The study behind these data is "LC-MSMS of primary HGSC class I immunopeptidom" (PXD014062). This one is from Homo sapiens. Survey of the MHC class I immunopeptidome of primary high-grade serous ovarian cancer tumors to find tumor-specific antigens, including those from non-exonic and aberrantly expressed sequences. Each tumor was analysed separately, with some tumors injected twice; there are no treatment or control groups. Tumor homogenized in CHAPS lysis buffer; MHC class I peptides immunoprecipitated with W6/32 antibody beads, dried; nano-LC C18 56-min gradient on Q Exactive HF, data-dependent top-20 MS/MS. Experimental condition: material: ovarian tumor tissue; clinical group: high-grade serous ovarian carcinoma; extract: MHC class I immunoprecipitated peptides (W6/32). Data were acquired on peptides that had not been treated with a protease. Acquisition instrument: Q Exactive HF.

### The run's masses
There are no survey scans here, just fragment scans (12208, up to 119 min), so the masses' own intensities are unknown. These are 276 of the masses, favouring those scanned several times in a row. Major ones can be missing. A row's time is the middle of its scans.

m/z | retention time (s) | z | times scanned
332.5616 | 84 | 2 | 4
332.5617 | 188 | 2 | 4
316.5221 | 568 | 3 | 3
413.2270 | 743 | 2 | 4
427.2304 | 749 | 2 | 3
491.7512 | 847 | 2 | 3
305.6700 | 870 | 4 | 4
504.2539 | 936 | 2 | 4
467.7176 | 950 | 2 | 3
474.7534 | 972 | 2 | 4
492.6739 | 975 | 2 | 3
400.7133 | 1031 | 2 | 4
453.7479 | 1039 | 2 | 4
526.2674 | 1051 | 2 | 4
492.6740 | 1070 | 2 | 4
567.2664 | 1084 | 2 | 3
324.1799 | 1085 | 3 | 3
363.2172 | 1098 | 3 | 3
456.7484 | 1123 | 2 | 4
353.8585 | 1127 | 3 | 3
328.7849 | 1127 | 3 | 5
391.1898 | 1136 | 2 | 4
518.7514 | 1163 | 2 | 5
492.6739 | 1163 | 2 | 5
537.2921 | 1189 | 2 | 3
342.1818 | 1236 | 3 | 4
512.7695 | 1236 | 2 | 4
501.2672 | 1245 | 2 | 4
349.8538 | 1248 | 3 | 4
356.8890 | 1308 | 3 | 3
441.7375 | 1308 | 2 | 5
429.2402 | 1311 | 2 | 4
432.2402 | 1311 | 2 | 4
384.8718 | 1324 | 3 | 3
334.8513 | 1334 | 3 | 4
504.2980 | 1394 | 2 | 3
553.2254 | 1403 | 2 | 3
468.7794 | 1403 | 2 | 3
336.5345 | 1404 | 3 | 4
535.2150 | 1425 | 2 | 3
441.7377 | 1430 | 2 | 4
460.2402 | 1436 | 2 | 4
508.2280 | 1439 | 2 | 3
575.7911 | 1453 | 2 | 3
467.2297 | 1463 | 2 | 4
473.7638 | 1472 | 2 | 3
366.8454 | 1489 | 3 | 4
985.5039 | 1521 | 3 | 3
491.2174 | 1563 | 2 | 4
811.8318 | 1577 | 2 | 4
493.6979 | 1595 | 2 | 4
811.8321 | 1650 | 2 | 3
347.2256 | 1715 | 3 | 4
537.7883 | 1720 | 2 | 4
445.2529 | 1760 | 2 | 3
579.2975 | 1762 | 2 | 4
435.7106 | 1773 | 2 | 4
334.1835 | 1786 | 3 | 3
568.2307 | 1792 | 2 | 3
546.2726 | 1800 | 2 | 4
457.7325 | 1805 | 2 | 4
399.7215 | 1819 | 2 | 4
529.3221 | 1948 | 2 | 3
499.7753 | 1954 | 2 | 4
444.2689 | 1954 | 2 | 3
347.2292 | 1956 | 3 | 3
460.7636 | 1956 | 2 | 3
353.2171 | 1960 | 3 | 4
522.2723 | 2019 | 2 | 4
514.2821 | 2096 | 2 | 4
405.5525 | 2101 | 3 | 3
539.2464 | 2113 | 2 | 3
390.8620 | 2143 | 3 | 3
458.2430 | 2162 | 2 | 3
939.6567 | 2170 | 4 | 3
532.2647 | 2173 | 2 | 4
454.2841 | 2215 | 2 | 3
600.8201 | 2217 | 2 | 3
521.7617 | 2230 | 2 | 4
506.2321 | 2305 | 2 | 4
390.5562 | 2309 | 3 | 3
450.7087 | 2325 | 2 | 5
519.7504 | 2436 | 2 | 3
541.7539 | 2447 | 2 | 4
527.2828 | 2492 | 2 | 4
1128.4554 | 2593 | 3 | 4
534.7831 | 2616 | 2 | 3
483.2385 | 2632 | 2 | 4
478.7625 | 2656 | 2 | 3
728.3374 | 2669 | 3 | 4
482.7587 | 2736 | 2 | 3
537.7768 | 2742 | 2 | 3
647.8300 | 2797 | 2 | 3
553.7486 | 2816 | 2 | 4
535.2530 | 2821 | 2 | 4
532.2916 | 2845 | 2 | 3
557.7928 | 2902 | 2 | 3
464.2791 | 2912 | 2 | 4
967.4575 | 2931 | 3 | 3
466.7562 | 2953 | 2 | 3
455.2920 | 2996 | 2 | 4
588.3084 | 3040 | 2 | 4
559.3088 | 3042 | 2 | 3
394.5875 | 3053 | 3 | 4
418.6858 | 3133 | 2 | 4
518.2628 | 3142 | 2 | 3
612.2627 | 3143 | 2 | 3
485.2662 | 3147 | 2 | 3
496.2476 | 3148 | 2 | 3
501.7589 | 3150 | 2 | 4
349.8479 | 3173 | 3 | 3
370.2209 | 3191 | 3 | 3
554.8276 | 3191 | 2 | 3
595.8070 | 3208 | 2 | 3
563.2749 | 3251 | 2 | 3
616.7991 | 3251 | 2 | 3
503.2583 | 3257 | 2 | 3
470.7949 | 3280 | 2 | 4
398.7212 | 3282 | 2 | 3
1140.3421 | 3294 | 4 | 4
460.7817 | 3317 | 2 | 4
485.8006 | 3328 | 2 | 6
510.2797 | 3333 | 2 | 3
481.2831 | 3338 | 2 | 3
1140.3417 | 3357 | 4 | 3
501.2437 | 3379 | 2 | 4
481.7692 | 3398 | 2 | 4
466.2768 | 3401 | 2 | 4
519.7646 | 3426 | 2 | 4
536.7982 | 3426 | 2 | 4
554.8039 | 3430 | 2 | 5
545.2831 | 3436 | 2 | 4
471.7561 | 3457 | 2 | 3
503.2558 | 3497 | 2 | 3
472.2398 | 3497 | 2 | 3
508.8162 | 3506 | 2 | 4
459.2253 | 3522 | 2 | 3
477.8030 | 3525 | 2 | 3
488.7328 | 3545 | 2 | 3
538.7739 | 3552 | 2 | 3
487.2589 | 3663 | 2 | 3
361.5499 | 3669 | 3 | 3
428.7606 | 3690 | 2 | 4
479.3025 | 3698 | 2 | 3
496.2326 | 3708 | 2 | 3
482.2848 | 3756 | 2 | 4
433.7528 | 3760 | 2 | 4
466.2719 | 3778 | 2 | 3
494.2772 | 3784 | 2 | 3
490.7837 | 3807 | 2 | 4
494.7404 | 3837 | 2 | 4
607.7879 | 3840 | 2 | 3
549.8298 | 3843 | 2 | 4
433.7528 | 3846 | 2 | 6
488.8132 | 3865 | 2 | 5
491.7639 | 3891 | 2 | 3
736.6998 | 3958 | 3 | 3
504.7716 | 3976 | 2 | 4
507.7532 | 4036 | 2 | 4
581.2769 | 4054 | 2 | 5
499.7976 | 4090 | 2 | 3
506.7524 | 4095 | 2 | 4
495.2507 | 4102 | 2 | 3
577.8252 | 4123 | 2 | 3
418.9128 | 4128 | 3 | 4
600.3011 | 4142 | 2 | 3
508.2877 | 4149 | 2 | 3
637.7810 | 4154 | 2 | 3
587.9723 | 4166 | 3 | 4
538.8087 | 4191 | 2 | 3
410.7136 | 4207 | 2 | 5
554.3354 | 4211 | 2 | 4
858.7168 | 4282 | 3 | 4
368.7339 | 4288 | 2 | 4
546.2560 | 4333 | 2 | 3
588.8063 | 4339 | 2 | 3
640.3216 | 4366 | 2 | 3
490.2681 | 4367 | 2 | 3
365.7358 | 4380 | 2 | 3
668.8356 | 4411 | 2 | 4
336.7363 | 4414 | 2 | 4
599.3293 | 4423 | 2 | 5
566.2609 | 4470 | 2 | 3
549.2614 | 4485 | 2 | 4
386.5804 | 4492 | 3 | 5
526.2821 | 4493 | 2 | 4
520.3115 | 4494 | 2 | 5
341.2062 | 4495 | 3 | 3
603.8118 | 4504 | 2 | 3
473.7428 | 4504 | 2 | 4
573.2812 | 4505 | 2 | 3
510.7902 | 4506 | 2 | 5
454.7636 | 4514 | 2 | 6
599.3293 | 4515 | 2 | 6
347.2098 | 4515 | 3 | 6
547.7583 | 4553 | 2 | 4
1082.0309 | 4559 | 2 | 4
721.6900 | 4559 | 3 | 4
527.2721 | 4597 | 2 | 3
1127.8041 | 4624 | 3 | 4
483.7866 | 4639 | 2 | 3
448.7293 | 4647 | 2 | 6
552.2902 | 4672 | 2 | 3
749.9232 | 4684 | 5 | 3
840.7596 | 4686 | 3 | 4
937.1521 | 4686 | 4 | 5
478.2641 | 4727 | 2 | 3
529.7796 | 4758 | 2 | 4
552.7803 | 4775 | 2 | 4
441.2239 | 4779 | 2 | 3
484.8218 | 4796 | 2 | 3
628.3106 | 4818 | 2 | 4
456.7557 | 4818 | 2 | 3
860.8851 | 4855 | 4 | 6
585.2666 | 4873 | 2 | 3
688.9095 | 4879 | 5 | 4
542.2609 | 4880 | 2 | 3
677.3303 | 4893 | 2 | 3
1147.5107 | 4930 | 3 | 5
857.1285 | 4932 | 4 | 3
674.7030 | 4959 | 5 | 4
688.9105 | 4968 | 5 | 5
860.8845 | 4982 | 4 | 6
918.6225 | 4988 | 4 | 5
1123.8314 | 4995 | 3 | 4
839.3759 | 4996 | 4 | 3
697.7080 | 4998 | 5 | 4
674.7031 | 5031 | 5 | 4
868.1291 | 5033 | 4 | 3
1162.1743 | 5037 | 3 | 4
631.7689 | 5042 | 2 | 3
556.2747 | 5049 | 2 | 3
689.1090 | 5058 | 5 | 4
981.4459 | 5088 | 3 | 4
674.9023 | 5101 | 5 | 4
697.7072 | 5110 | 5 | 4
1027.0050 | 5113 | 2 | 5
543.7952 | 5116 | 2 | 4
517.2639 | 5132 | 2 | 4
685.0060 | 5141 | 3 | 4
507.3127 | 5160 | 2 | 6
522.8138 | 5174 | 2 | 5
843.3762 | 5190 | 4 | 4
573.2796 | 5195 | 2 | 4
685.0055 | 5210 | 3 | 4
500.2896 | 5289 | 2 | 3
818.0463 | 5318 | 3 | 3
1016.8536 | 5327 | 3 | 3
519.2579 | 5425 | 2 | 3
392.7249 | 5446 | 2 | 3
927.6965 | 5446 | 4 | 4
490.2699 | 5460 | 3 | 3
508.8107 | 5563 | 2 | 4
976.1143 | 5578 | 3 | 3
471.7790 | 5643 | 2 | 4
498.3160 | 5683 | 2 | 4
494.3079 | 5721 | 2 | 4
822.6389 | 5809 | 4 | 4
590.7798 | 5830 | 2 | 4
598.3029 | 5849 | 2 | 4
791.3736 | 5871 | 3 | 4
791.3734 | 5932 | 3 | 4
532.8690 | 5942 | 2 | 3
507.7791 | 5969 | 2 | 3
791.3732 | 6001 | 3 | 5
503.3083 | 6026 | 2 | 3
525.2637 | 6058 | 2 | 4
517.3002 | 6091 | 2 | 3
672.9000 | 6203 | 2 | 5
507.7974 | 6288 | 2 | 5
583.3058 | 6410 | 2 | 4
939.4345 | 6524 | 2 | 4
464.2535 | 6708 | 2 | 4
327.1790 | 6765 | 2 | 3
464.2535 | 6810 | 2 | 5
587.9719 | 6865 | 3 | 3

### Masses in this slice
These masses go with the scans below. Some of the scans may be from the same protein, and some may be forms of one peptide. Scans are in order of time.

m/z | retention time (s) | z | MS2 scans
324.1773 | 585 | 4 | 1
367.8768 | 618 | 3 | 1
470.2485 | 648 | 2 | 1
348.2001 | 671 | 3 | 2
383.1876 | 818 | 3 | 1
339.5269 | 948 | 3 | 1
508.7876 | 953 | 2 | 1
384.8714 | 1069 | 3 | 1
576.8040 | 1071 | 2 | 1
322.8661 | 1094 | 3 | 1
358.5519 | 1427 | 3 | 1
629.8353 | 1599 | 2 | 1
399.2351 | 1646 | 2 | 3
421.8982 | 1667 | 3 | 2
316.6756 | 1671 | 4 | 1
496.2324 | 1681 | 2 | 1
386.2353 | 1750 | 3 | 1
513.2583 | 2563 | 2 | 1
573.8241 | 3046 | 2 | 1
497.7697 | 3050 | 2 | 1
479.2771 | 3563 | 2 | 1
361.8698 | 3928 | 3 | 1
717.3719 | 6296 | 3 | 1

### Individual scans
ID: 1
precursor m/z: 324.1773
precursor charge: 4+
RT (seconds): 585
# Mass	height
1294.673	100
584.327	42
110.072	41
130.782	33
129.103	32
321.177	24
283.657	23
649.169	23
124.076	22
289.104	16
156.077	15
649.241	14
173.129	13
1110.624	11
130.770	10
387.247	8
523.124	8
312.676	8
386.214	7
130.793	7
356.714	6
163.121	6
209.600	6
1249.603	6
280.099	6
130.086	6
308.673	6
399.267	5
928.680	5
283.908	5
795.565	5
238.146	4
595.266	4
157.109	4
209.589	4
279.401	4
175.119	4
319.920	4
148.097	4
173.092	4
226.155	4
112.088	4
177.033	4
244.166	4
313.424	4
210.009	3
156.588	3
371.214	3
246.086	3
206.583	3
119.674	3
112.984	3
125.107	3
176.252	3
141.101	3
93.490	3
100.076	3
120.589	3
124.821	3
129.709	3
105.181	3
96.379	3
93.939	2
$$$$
Assignments: imm(H) (110.07), imm(R-NH3) (112.09), y1 (156.08), b2^2 (157.11), b5-H2O^2 (283.66), p-NH3^4 (319.92), b6^2 (321.18), b5 (584.33)
Ranked matches:
#1 RRVGDGVQRNH, probability 0.90

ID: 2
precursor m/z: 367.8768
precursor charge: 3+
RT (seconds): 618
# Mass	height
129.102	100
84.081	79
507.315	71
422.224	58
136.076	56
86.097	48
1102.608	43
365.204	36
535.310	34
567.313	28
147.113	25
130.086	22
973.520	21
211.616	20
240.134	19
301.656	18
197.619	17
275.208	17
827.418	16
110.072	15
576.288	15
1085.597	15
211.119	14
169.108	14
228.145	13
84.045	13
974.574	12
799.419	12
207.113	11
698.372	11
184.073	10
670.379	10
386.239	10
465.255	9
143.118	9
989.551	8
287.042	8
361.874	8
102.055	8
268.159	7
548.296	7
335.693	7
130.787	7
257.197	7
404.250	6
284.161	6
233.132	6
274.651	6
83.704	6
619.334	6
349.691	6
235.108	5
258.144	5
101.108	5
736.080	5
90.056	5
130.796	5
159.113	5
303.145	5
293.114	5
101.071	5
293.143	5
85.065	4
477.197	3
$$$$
Assignments: imm(E-H2O) (84.05), imm(K-NH3) (84.08), imm(L/I) (86.10), imm(K) (101.11), imm(E) (102.06), imm(H) (110.07), y1-H2O (129.10), y1-NH3 (130.09), imm(Y) (136.08), y1 (147.11), b2-NH3 (211.12), b4^2 (211.62), b2 (228.15), internal EK-H2O (240.13), y2-H2O (257.20), internal EK (258.14), b5^2 (268.16), y2 (275.21), y4^2 (284.16), internal YE (293.11), b6^2 (349.69), p-H2O^3 (361.87), b3 (365.20), y3-H2O (386.24), y3 (404.25), b4 (422.22), a5 (507.32), b5 (535.31), y4 (567.31), a6 (670.38), b6 (698.37), a7 (799.42), b7 (827.42)
Ranked matches:
#1 ARHGLYEKK, probability 0.99

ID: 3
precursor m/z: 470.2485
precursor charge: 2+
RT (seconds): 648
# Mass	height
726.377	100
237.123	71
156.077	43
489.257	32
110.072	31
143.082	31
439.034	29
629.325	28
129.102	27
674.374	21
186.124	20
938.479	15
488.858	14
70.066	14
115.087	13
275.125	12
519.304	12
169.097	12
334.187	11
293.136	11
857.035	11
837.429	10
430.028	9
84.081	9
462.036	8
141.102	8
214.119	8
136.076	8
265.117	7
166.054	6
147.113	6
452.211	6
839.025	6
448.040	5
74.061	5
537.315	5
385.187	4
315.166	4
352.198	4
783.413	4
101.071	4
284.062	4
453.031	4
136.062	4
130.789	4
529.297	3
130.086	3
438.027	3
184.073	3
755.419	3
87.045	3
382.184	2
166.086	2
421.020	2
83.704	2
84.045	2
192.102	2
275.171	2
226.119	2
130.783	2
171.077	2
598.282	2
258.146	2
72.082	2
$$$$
Assignments: imm(P) (70.07), imm(E-H2O) (84.05), imm(K-NH3) (84.08), imm(Q) (101.07), a2 (115.09), y1-H2O (129.10), y1-NH3 (130.09), b2 (143.08), y1 (147.11), a3 (186.12), b3 (214.12), y2-NH3 (258.15), y2 (275.17), y5^2 (315.17), internal PPQE (452.21), y5 (629.33), y6 (726.38)
Ranked matches:
#1 AAAPPQEQK, probability 0.99

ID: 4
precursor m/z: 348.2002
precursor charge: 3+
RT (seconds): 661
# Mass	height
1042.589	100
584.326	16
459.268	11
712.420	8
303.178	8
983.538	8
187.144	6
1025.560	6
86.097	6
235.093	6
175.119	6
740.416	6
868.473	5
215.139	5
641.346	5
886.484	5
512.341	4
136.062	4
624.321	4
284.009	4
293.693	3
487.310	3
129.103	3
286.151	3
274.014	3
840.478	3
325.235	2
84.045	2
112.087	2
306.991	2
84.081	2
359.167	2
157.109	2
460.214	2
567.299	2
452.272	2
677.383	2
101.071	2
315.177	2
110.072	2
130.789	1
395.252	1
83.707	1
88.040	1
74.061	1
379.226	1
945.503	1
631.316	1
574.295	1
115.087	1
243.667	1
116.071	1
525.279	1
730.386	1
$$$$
Assignments: imm(Q-NH3) (84.05), imm(D) (88.04), imm(Q) (101.07), imm(R-NH3) (112.09), b2^2 (157.11), y1 (175.12), y2-NH3 (286.15), y2 (303.18), b3-NH3 (395.25), b4-NH3 (452.27), y4 (459.27), b5-NH3 (567.30), y5 (574.30), b5 (584.33), b6-NH3 (624.32), y6 (631.32), b6 (641.35), a7 (712.42), y7 (730.39), b7 (740.42), a8 (840.48), b8 (868.47), y8 (886.48), p (1042.59)
Ranked matches:
#1 RRVGDGVQR, probability 0.99

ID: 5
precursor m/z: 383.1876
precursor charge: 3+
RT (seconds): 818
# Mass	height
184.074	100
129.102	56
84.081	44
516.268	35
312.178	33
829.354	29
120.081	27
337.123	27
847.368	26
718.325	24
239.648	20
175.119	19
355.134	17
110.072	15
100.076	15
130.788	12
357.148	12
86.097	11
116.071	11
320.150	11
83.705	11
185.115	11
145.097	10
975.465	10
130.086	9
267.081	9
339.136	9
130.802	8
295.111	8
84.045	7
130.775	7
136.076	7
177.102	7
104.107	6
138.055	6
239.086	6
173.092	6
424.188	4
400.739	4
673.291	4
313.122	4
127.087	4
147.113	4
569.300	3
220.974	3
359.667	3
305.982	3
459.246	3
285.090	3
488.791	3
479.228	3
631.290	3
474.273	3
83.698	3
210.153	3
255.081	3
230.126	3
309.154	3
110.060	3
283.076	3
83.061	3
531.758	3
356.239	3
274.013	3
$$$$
Assignments: imm(E-H2O) (84.05), imm(K-NH3) (84.08), imm(H) (110.07), imm(F) (120.08), a2 (145.10), b2 (173.09), y1 (175.12), y3^2 (230.13), y2 (312.18), y6^2 (359.67), y7^2 (424.19), y3 (459.25), y8-H2O^2 (479.23), y4 (516.27), y5 (631.29), y6 (718.33), y7-H2O (829.35), y7 (847.37), y8 (975.47)
Ranked matches:
#1 ATKESDGFHR, probability 0.99

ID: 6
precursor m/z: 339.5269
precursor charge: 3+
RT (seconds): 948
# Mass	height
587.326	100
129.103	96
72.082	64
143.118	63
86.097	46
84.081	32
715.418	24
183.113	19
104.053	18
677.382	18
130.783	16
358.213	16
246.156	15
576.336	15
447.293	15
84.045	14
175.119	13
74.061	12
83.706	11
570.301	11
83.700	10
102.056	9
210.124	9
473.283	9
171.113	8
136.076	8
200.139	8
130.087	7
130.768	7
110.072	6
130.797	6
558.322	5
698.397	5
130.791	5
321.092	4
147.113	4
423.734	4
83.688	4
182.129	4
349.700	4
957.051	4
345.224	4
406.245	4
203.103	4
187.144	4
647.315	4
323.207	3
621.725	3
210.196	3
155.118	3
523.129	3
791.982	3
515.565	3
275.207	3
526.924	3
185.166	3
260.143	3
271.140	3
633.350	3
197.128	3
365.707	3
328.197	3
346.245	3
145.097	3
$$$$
Assignments: imm(V) (72.08), imm(Q-NH3) (84.05), imm(K-NH3) (84.08), imm(M) (104.05), a2 (143.12), b2 (171.11), y1 (175.12), y2 (246.16), internal MK (260.14), y3-NH3 (328.20), y3 (345.22), y6-NH3^2 (349.70), y6^2 (358.21), y7^2 (423.73), y4 (473.28), y5-NH3 (570.30), y5 (587.33), y6-NH3 (698.40), y6 (715.42)
Ranked matches:
#1 AVMKNQVAR, probability 0.99

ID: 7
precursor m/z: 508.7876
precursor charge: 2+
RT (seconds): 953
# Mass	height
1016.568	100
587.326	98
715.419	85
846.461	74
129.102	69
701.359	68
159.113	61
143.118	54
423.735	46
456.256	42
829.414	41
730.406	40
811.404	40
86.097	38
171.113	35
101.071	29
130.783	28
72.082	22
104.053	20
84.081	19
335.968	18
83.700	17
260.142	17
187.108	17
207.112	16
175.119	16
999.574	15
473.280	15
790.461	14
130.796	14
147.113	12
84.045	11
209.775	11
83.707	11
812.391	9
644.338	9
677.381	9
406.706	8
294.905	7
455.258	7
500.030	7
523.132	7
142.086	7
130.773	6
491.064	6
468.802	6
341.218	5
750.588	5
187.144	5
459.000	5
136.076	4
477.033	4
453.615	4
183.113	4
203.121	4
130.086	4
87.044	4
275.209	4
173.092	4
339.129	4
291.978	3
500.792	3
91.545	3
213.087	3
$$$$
Same neutral mass as scan 6, in a different charge state and at about the same time. Recurring here: scan 6's b2, y1, y4, y5, y6 and y7^2.
Assignments: imm(V) (72.08), imm(Q-NH3) (84.05), imm(K-NH3) (84.08), imm(Q) (101.07), imm(M) (104.05), a2 (143.12), b2 (171.11), y1 (175.12), b4-NH3^2 (207.11), y7^2 (423.74), y4-NH3 (456.26), y4 (473.28), y5 (587.33), y6 (715.42), y7 (846.46), p (1016.57)
Ranked matches:
#1 AVMKNQVAR, probability 0.99

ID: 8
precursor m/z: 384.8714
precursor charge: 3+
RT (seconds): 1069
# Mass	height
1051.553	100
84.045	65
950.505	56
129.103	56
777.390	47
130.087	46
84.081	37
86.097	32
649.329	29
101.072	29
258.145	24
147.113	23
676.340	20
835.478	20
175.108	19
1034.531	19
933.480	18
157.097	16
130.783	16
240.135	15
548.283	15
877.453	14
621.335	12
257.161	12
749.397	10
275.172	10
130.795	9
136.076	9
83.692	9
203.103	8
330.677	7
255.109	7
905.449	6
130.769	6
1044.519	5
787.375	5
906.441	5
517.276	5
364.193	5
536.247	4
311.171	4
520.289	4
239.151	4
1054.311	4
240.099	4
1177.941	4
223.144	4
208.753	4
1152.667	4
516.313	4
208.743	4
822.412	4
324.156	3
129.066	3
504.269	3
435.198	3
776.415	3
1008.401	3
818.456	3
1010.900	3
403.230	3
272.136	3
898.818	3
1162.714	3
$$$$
Assignments: imm(Q-NH3) (84.05), imm(K-NH3) (84.08), imm(L/I) (86.10), imm(Q) (101.07), y1-H2O (129.10), y1-NH3 (130.09), imm(Y) (136.08), y1 (147.11), a2 (175.11), b2 (203.10), y2-H2O (257.16), y2-NH3 (258.15), internal DR (272.14), y2 (275.17), y3 (403.23), internal DRY (435.20), y4 (516.31), y8-H2O^2 (517.28), internal TDRY (536.25), internal DRYI (548.28), y6-NH3 (818.46), y6 (835.48), y7-NH3 (933.48), y7 (950.51), y8-NH3 (1034.53), y8 (1051.55)
Ranked matches:
#1 TTDRYIQQK, probability 0.98

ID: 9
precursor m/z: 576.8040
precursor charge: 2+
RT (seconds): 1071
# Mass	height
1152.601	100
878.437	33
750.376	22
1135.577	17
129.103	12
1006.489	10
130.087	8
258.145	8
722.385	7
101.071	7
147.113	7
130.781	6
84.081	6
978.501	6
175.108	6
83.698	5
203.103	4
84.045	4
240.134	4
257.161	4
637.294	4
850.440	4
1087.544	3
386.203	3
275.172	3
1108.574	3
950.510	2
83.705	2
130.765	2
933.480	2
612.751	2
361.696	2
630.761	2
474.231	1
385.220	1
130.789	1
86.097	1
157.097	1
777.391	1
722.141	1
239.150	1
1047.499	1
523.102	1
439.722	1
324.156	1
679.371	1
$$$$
Same neutral mass as scan 8, in a different charge state and at about the same time. The peaks in common include that scan's b2, y1, y2 and y7.
Assignments: imm(Q-NH3) (84.05), imm(K-NH3) (84.08), imm(L/I) (86.10), imm(Q) (101.07), y1-H2O (129.10), y1-NH3 (130.09), y1 (147.11), a2 (175.11), b2 (203.10), y2-H2O (257.16), y2-NH3 (258.15), y2 (275.17), y3-H2O (385.22), y3-NH3 (386.20), b7^2 (439.72), b4 (474.23), b5 (637.29), y5 (679.37), a6 (722.39), b6 (750.38), a7 (850.44), b7 (878.44), y7-NH3 (933.48), y7 (950.51), a8 (978.50), b8 (1006.49), p (1152.60)
Ranked matches:
#1 TTDRYIQQK, probability 0.99

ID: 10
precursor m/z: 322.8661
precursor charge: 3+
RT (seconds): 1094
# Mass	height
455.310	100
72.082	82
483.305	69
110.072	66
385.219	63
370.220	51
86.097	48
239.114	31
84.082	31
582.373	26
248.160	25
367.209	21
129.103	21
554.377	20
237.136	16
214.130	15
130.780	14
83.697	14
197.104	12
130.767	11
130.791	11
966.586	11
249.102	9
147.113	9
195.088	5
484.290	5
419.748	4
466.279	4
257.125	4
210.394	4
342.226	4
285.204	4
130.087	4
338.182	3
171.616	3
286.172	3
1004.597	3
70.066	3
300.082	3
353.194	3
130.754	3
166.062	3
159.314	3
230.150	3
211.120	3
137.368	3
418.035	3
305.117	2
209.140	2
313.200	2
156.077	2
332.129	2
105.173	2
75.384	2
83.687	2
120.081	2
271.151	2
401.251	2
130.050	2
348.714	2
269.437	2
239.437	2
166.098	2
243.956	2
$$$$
Assignments: imm(V) (72.08), imm(K-NH3) (84.08), imm(L/I) (86.10), imm(H) (110.07), y1-H2O (129.10), y1-NH3 (130.09), y1 (147.11), b2-NH3 (197.10), internal VH-CO (209.14), internal HT-CO (211.12), b2 (214.13), y2-H2O (230.15), internal VH (237.14), internal HT (239.11), y2 (248.16), a3 (285.20), b3 (313.20), internal VHT (338.18), a4 (342.23), b4-NH3 (353.19), y3-H2O (367.21), b4 (370.22), y3 (385.22), a5 (455.31), b5-NH3 (466.28), b5 (483.31), y4 (484.29), a6 (554.38), b6 (582.37), p (966.59)
Ranked matches:
#1 GRVGLVHTK, probability 0.99

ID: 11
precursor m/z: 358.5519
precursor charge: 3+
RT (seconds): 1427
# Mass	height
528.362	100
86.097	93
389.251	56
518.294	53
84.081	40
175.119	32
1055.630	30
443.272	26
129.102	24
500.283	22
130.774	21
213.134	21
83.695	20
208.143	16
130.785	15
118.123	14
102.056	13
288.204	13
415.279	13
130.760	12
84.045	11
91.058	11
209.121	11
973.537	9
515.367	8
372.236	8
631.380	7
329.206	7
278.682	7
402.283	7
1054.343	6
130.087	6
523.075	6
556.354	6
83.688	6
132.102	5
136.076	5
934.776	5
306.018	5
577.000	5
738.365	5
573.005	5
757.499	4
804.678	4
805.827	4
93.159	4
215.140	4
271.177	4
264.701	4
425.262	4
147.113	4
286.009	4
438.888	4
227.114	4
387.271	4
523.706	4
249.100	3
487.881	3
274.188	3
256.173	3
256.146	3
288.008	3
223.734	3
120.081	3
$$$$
Assignments: imm(E-H2O) (84.05), imm(K-NH3) (84.08), imm(L/I) (86.10), imm(E) (102.06), y1 (175.12), b4-H2O^2 (213.13), internal TL (215.14), b2-NH3 (227.11), y2-NH3 (271.18), b5^2 (278.68), y2 (288.20), b3 (372.24), y3 (389.25), a4 (415.28), b4-H2O (425.26), b4 (443.27), y4-H2O (500.28), y4 (518.29), a5 (528.36), b5 (556.35), y5 (631.38)
Ranked matches:
#1 SRKALETLR, probability 0.99

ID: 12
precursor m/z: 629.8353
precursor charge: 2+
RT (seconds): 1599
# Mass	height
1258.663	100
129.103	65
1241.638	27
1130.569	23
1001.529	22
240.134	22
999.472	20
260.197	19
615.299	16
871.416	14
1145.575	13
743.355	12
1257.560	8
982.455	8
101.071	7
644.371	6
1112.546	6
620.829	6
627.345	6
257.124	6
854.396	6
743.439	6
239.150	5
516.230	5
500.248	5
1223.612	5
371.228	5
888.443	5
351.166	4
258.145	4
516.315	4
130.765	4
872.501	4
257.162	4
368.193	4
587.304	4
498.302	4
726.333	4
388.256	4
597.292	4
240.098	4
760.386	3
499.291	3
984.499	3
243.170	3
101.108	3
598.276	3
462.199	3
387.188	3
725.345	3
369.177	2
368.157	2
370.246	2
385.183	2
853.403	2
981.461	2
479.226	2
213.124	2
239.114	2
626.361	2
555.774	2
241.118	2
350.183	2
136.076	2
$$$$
Assignments: imm(Q) (101.07), a1 (101.11), b2-H2O (240.13), b2-NH3 (241.12), y2-NH3 (243.17), internal QQ (257.12), internal QK (257.16), b2 (258.15), y2 (260.20), b3-H2O (369.18), y3-H2O (370.25), y3-NH3 (371.23), internal QQQ (385.18), b3 (387.19), y3 (388.26), y4-H2O (498.30), y4-NH3 (499.29), b4 (516.23), y4 (516.32), b9-NH3^2 (555.77), a5 (587.30), b5-H2O (597.29), b5-NH3 (598.28), b5 (615.30), p-H2O^2 (620.83), y5-NH3 (627.35), y5 (644.37), b6-H2O (725.35), b6-NH3 (726.33), b6 (743.36), y6 (743.44), b7-H2O (853.40), b7-NH3 (854.40), b7 (871.42), b8-H2O (981.46), b8-NH3 (982.46), y8-NH3 (984.50), b8 (999.47), y8 (1001.53), y9 (1130.57), p (1258.66)
Ranked matches:
#1 KEEEVQQQKL, probability 0.99

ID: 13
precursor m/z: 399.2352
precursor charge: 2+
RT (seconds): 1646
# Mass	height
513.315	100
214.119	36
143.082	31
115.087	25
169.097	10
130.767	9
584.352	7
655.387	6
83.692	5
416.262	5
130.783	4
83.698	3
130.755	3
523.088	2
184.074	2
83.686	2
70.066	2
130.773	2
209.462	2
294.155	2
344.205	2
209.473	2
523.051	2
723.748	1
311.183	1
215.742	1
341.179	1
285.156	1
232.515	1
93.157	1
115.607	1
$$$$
Assignments: imm(P) (70.07), a2 (115.09), b2 (143.08), internal AP (169.10), b3 (214.12), b4 (285.16), y4 (416.26), y5 (513.32), y6 (584.35), y7 (655.39)
Ranked matches:
#1 AAAAPRAVA, probability 0.90

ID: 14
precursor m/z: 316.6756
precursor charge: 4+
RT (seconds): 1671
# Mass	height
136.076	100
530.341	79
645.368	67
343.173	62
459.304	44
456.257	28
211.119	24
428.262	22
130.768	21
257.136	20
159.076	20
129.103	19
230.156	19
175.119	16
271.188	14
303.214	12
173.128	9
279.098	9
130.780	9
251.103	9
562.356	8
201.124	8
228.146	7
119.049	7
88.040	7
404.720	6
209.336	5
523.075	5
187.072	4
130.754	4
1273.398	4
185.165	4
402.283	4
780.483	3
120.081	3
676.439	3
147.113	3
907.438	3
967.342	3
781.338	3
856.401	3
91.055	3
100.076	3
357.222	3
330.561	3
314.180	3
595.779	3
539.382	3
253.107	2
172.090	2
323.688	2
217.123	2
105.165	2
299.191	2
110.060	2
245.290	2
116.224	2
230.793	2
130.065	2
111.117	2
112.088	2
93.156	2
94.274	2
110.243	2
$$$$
Assignments: imm(D) (88.04), imm(R-NH3) (112.09), imm(Y) (136.08), internal DA-CO (159.08), b3^2 (172.09), y1 (175.12), internal DA (187.07), b2-NH3 (211.12), b2 (228.15), y4^2 (230.16), internal YD-CO (251.10), internal YD (279.10), y2 (303.21), y6-H2O^2 (314.18), b3 (343.17), y3 (402.28), y7^2 (404.72), a4 (428.26), b4 (456.26), y4 (459.30), y5 (530.34), y6 (645.37)
Ranked matches:
#1 ARDLYDAGVKR, probability 0.99

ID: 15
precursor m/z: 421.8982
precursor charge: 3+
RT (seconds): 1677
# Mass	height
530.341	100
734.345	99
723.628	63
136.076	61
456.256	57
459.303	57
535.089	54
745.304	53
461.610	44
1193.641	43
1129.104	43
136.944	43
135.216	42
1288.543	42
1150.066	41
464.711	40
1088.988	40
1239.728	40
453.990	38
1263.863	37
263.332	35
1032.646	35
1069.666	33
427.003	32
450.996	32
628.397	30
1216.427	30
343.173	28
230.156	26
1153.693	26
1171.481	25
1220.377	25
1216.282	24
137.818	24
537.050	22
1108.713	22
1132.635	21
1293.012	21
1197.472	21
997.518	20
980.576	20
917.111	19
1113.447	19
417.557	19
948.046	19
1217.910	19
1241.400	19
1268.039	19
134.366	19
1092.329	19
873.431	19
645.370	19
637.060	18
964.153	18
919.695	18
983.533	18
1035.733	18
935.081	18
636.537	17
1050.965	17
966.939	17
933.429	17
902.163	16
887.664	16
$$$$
Same neutral mass as scan 14, in a different charge state and at about the same time. Recurring here: scan 14's b3, b4, y4, y4^2, y5 and y6.
Assignments: imm(Y) (136.08), y4^2 (230.16), b3 (343.17), b4 (456.26), y4 (459.30), y5 (530.34), y6 (645.37), b6 (734.35)
Ranked matches:
#1 ARDLYDAGVKR, probability 0.99

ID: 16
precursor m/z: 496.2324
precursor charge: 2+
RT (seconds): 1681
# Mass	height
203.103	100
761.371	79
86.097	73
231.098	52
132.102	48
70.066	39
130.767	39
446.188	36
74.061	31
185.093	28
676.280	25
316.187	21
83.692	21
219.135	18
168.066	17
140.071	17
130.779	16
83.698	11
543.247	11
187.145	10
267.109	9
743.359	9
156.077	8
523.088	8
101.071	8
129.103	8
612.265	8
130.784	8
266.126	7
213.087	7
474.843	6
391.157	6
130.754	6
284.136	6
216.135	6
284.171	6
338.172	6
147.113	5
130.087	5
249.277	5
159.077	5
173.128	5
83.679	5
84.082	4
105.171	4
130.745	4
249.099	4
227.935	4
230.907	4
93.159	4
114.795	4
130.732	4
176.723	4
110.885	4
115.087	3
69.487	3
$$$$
Assignments: imm(P) (70.07), a1 (74.06), imm(K-NH3) (84.08), imm(L/I) (86.10), y1 (132.10), internal PS (185.09), a2 (203.10), b2-H2O (213.09), internal SK (216.14), y2 (219.14), b2 (231.10), y3 (316.19), internal SKDD (446.19), b5-H2O (543.25), b6 (676.28), y7-H2O (743.36), y7 (761.37)
Ranked matches:
#1 TESKDDPSL, probability 0.99

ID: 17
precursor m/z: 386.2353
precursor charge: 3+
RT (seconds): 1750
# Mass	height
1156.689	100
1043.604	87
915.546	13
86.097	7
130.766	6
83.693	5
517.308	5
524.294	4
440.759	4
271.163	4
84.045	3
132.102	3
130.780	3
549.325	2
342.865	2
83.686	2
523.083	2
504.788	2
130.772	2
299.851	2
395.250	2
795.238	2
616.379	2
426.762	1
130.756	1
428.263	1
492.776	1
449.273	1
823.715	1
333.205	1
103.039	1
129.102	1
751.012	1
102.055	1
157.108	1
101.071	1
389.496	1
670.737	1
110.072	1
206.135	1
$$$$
Assignments: imm(E-H2O) (84.05), imm(L/I) (86.10), imm(Q) (101.07), imm(E) (102.06), y1 (132.10), b2^2 (157.11), b4^2 (271.16), b3-NH3 (395.25), b7-NH3^2 (440.76), b7^2 (449.27), b8-NH3^2 (504.79), y4 (517.31), b4-NH3 (524.29), y5 (616.38), p (1156.69)
Ranked matches:
#1 RRVEVTRQL, probability 0.90

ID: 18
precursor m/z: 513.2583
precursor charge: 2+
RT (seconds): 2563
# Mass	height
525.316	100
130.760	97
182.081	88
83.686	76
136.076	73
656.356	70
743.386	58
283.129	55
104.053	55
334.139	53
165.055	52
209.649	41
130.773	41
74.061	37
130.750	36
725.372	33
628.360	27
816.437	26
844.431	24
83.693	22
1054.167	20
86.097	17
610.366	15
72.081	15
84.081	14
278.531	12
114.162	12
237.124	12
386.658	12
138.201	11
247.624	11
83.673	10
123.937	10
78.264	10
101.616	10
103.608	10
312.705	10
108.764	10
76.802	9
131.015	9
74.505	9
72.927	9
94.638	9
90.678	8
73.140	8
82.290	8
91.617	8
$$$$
Assignments: imm(V) (72.08), imm(T) (74.06), imm(M) (104.05), imm(Y) (136.08), y1 (182.08), y2 (283.13), b5 (525.32), a6 (628.36), b6 (656.36), b7-H2O (725.37), b7 (743.39), a8 (816.44), b8 (844.43)
Ranked matches:
#1 ARTPVMSTY, probability 0.99

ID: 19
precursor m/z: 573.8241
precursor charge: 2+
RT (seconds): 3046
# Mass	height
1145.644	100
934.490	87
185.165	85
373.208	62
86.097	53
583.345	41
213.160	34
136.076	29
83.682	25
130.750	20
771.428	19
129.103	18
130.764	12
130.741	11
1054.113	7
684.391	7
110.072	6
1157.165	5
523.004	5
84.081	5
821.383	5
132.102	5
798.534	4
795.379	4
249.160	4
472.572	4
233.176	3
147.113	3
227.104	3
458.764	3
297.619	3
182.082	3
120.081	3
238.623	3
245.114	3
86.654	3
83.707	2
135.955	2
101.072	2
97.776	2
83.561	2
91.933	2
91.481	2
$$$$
Assignments: imm(K-NH3) (84.08), imm(L/I) (86.10), y1-H2O (129.10), imm(Y) (136.08), y1 (147.11), a2 (185.17), b2 (213.16), internal PE (227.10), y3 (373.21), y5 (583.35), y6 (684.39), y7 (771.43), y8 (934.49)
Ranked matches:
#1 VIYSTPLPEK, probability 0.99

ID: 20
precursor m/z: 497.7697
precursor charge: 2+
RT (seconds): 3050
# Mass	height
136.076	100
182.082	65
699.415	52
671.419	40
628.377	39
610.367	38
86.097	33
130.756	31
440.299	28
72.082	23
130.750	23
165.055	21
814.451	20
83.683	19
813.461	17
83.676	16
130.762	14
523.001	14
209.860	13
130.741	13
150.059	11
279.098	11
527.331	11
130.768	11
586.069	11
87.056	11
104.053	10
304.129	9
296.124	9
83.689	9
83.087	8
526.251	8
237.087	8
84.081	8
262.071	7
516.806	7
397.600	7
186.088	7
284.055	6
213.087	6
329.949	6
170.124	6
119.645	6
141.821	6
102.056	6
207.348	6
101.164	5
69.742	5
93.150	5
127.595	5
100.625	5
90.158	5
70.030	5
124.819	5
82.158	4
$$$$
Assignments: imm(L/I) (86.10), imm(N) (87.06), imm(Y) (136.08), y1 (182.08), internal AN (186.09), y2-NH3 (279.10), y2 (296.12), b4 (440.30), b5 (527.33), b6-H2O (610.37), b6 (628.38), a7 (671.42), b7 (699.42), b8 (813.46)
Ranked matches:
#1 GRLLSTANY, probability 0.99

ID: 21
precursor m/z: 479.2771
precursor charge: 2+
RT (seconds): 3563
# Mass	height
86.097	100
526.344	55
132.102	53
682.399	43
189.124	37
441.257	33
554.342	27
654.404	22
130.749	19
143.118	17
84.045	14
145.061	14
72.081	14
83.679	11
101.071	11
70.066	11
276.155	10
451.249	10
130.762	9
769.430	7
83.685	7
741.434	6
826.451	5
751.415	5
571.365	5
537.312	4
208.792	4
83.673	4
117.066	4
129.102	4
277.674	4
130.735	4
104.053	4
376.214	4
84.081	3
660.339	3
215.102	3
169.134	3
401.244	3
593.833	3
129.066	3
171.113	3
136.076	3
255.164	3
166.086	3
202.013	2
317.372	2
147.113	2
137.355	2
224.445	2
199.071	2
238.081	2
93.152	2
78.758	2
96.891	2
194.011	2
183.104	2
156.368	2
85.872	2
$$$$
Assignments: imm(Q-NH3) (84.05), imm(L/I) (86.10), imm(Q) (101.07), internal SG-CO (117.07), y1 (132.10), internal SG (145.06), y2-H2O (171.11), y2 (189.12), y3 (276.16), b5^2 (277.67), b7-H2O^2 (376.21), b4 (441.26), a5 (526.34), b5-NH3 (537.31), b5 (554.34), a6 (654.40), b6 (682.40), a7 (741.43), b7-H2O (751.42), b7 (769.43), b8 (826.45)
Ranked matches:
#1 GRLNIQSGL, probability 0.99

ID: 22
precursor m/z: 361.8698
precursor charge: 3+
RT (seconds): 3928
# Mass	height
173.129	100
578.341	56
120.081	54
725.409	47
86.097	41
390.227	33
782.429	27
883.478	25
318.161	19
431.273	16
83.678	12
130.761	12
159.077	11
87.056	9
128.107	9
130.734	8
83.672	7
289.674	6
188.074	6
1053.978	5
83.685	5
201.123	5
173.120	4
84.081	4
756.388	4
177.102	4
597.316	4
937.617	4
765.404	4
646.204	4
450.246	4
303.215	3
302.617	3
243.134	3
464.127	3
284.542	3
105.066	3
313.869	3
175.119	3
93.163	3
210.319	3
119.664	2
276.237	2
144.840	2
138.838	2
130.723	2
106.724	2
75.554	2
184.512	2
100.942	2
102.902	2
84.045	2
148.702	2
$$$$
Assignments: imm(Q-NH3) (84.05), imm(K-NH3) (84.08), imm(L/I) (86.10), imm(F) (120.08), internal TG (159.08), a2 (173.13), b2 (201.12), y4^2 (289.67), y2 (303.22), y3 (431.27), y4 (578.34), y5 (725.41), y6-NH3 (765.40), y6 (782.43), y7 (883.48)
Ranked matches:
#1 SITGFFQRK, probability 0.99

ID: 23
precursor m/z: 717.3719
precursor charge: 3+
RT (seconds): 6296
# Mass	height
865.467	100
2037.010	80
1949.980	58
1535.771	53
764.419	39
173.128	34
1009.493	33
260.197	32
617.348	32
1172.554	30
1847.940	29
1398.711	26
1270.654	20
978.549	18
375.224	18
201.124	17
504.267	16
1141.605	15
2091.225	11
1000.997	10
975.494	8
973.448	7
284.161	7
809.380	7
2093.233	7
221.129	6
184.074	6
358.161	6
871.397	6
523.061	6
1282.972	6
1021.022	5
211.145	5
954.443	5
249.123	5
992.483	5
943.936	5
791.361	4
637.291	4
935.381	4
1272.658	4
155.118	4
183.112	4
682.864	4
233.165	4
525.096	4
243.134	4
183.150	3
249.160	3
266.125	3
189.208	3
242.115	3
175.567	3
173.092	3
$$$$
Assignments: internal TA (173.09), a2 (173.13), b2-H2O (183.11), b2 (201.12), internal TF-CO (221.13), internal LE (243.13), internal TF (249.12), y2 (260.20), internal HQ (266.13), b3-H2O (284.16), internal LED (358.16), y3 (375.22), y4 (504.27), y5 (617.35), y6 (764.42), y7 (865.47), y16^2 (975.49), y8 (978.55), b9 (1009.49), y9 (1141.61), b10 (1172.55), y10 (1270.65), y11 (1398.71), y12 (1535.77), y16 (1949.98), y17 (2037.01)
Ranked matches:
#1 LSTALEHQEYITFLEDLK, probability 0.99

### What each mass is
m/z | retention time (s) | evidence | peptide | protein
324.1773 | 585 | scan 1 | RRVGDGVQRNH | MCL1
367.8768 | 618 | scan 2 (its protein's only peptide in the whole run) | ARHGLYEKK | RPS24 (rests on one peptide)
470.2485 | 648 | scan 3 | AAAPPQEQK | PABPC4
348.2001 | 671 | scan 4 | RRVGDGVQR | MCL1
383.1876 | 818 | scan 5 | ATKESDGFHR | PLOD2
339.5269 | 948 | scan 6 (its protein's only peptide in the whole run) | AVMKNQVAR | RUNX2 (or a close relative) (rests on one peptide)
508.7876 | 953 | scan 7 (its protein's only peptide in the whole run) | AVMKNQVAR | RUNX2 (or a close relative) (rests on one peptide)
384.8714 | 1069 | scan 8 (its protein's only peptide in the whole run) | TTDRYIQQK | MTA2 (rests on one peptide)
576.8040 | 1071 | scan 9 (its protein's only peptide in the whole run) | TTDRYIQQK | MTA2 (rests on one peptide)
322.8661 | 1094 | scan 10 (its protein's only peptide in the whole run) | GRVGLVHTK | SH3BP4 (rests on one peptide)
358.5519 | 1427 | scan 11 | SRKALETLR | MCL1
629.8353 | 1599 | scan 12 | KEEEVQQQKL | FAF2
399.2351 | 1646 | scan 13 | AAAAPRAVA | PABPC4
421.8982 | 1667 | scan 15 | ARDLYDAGVKR | ANXA2
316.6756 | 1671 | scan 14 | ARDLYDAGVKR | ANXA2
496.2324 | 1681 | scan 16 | TESKDDPSL | HERC5
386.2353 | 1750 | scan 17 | RRVEVTRQL | HERC5
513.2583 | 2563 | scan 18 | ARTPVMSTY | NPEPPS
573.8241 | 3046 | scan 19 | VIYSTPLPEK | KLF3
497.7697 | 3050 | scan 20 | GRLLSTANY | PLOD2
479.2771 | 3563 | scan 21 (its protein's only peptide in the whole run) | GRLNIQSGL | CPXM1 (rests on one peptide)
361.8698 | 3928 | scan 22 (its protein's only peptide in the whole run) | SITGFFQRK | POLD3 (rests on one peptide)
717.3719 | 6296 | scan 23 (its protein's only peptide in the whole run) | LSTALEHQEYITFLEDLK | C1QBP (rests on one peptide)

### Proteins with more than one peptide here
- Scans 1, 4 and 11: 3 peptides of Induced myeloid leukemia cell differentiation protein Mcl-1 (MCL1, Q07820). These scans cover residues 206-224 of its 350 residues.
- Scans 3 and 13: 2 peptides of Polyadenylate-binding protein 4 (PABPC4, Q13310). These scans cover residues 513-521 and 560-568 of its 644 residues.
- Scans 5 and 20: 2 peptides of Procollagen-lysine,2-oxoglutarate 5-dioxygenase 2 (PLOD2, O00469). These scans cover residues 45-54 and 513-521 of its 737 residues.
- Scans 16 and 17: 2 peptides of E3 ISG15--protein ligase HERC5 (HERC5, Q9UII4). These scans cover residues 48-56 and 228-236 of its 1024 residues.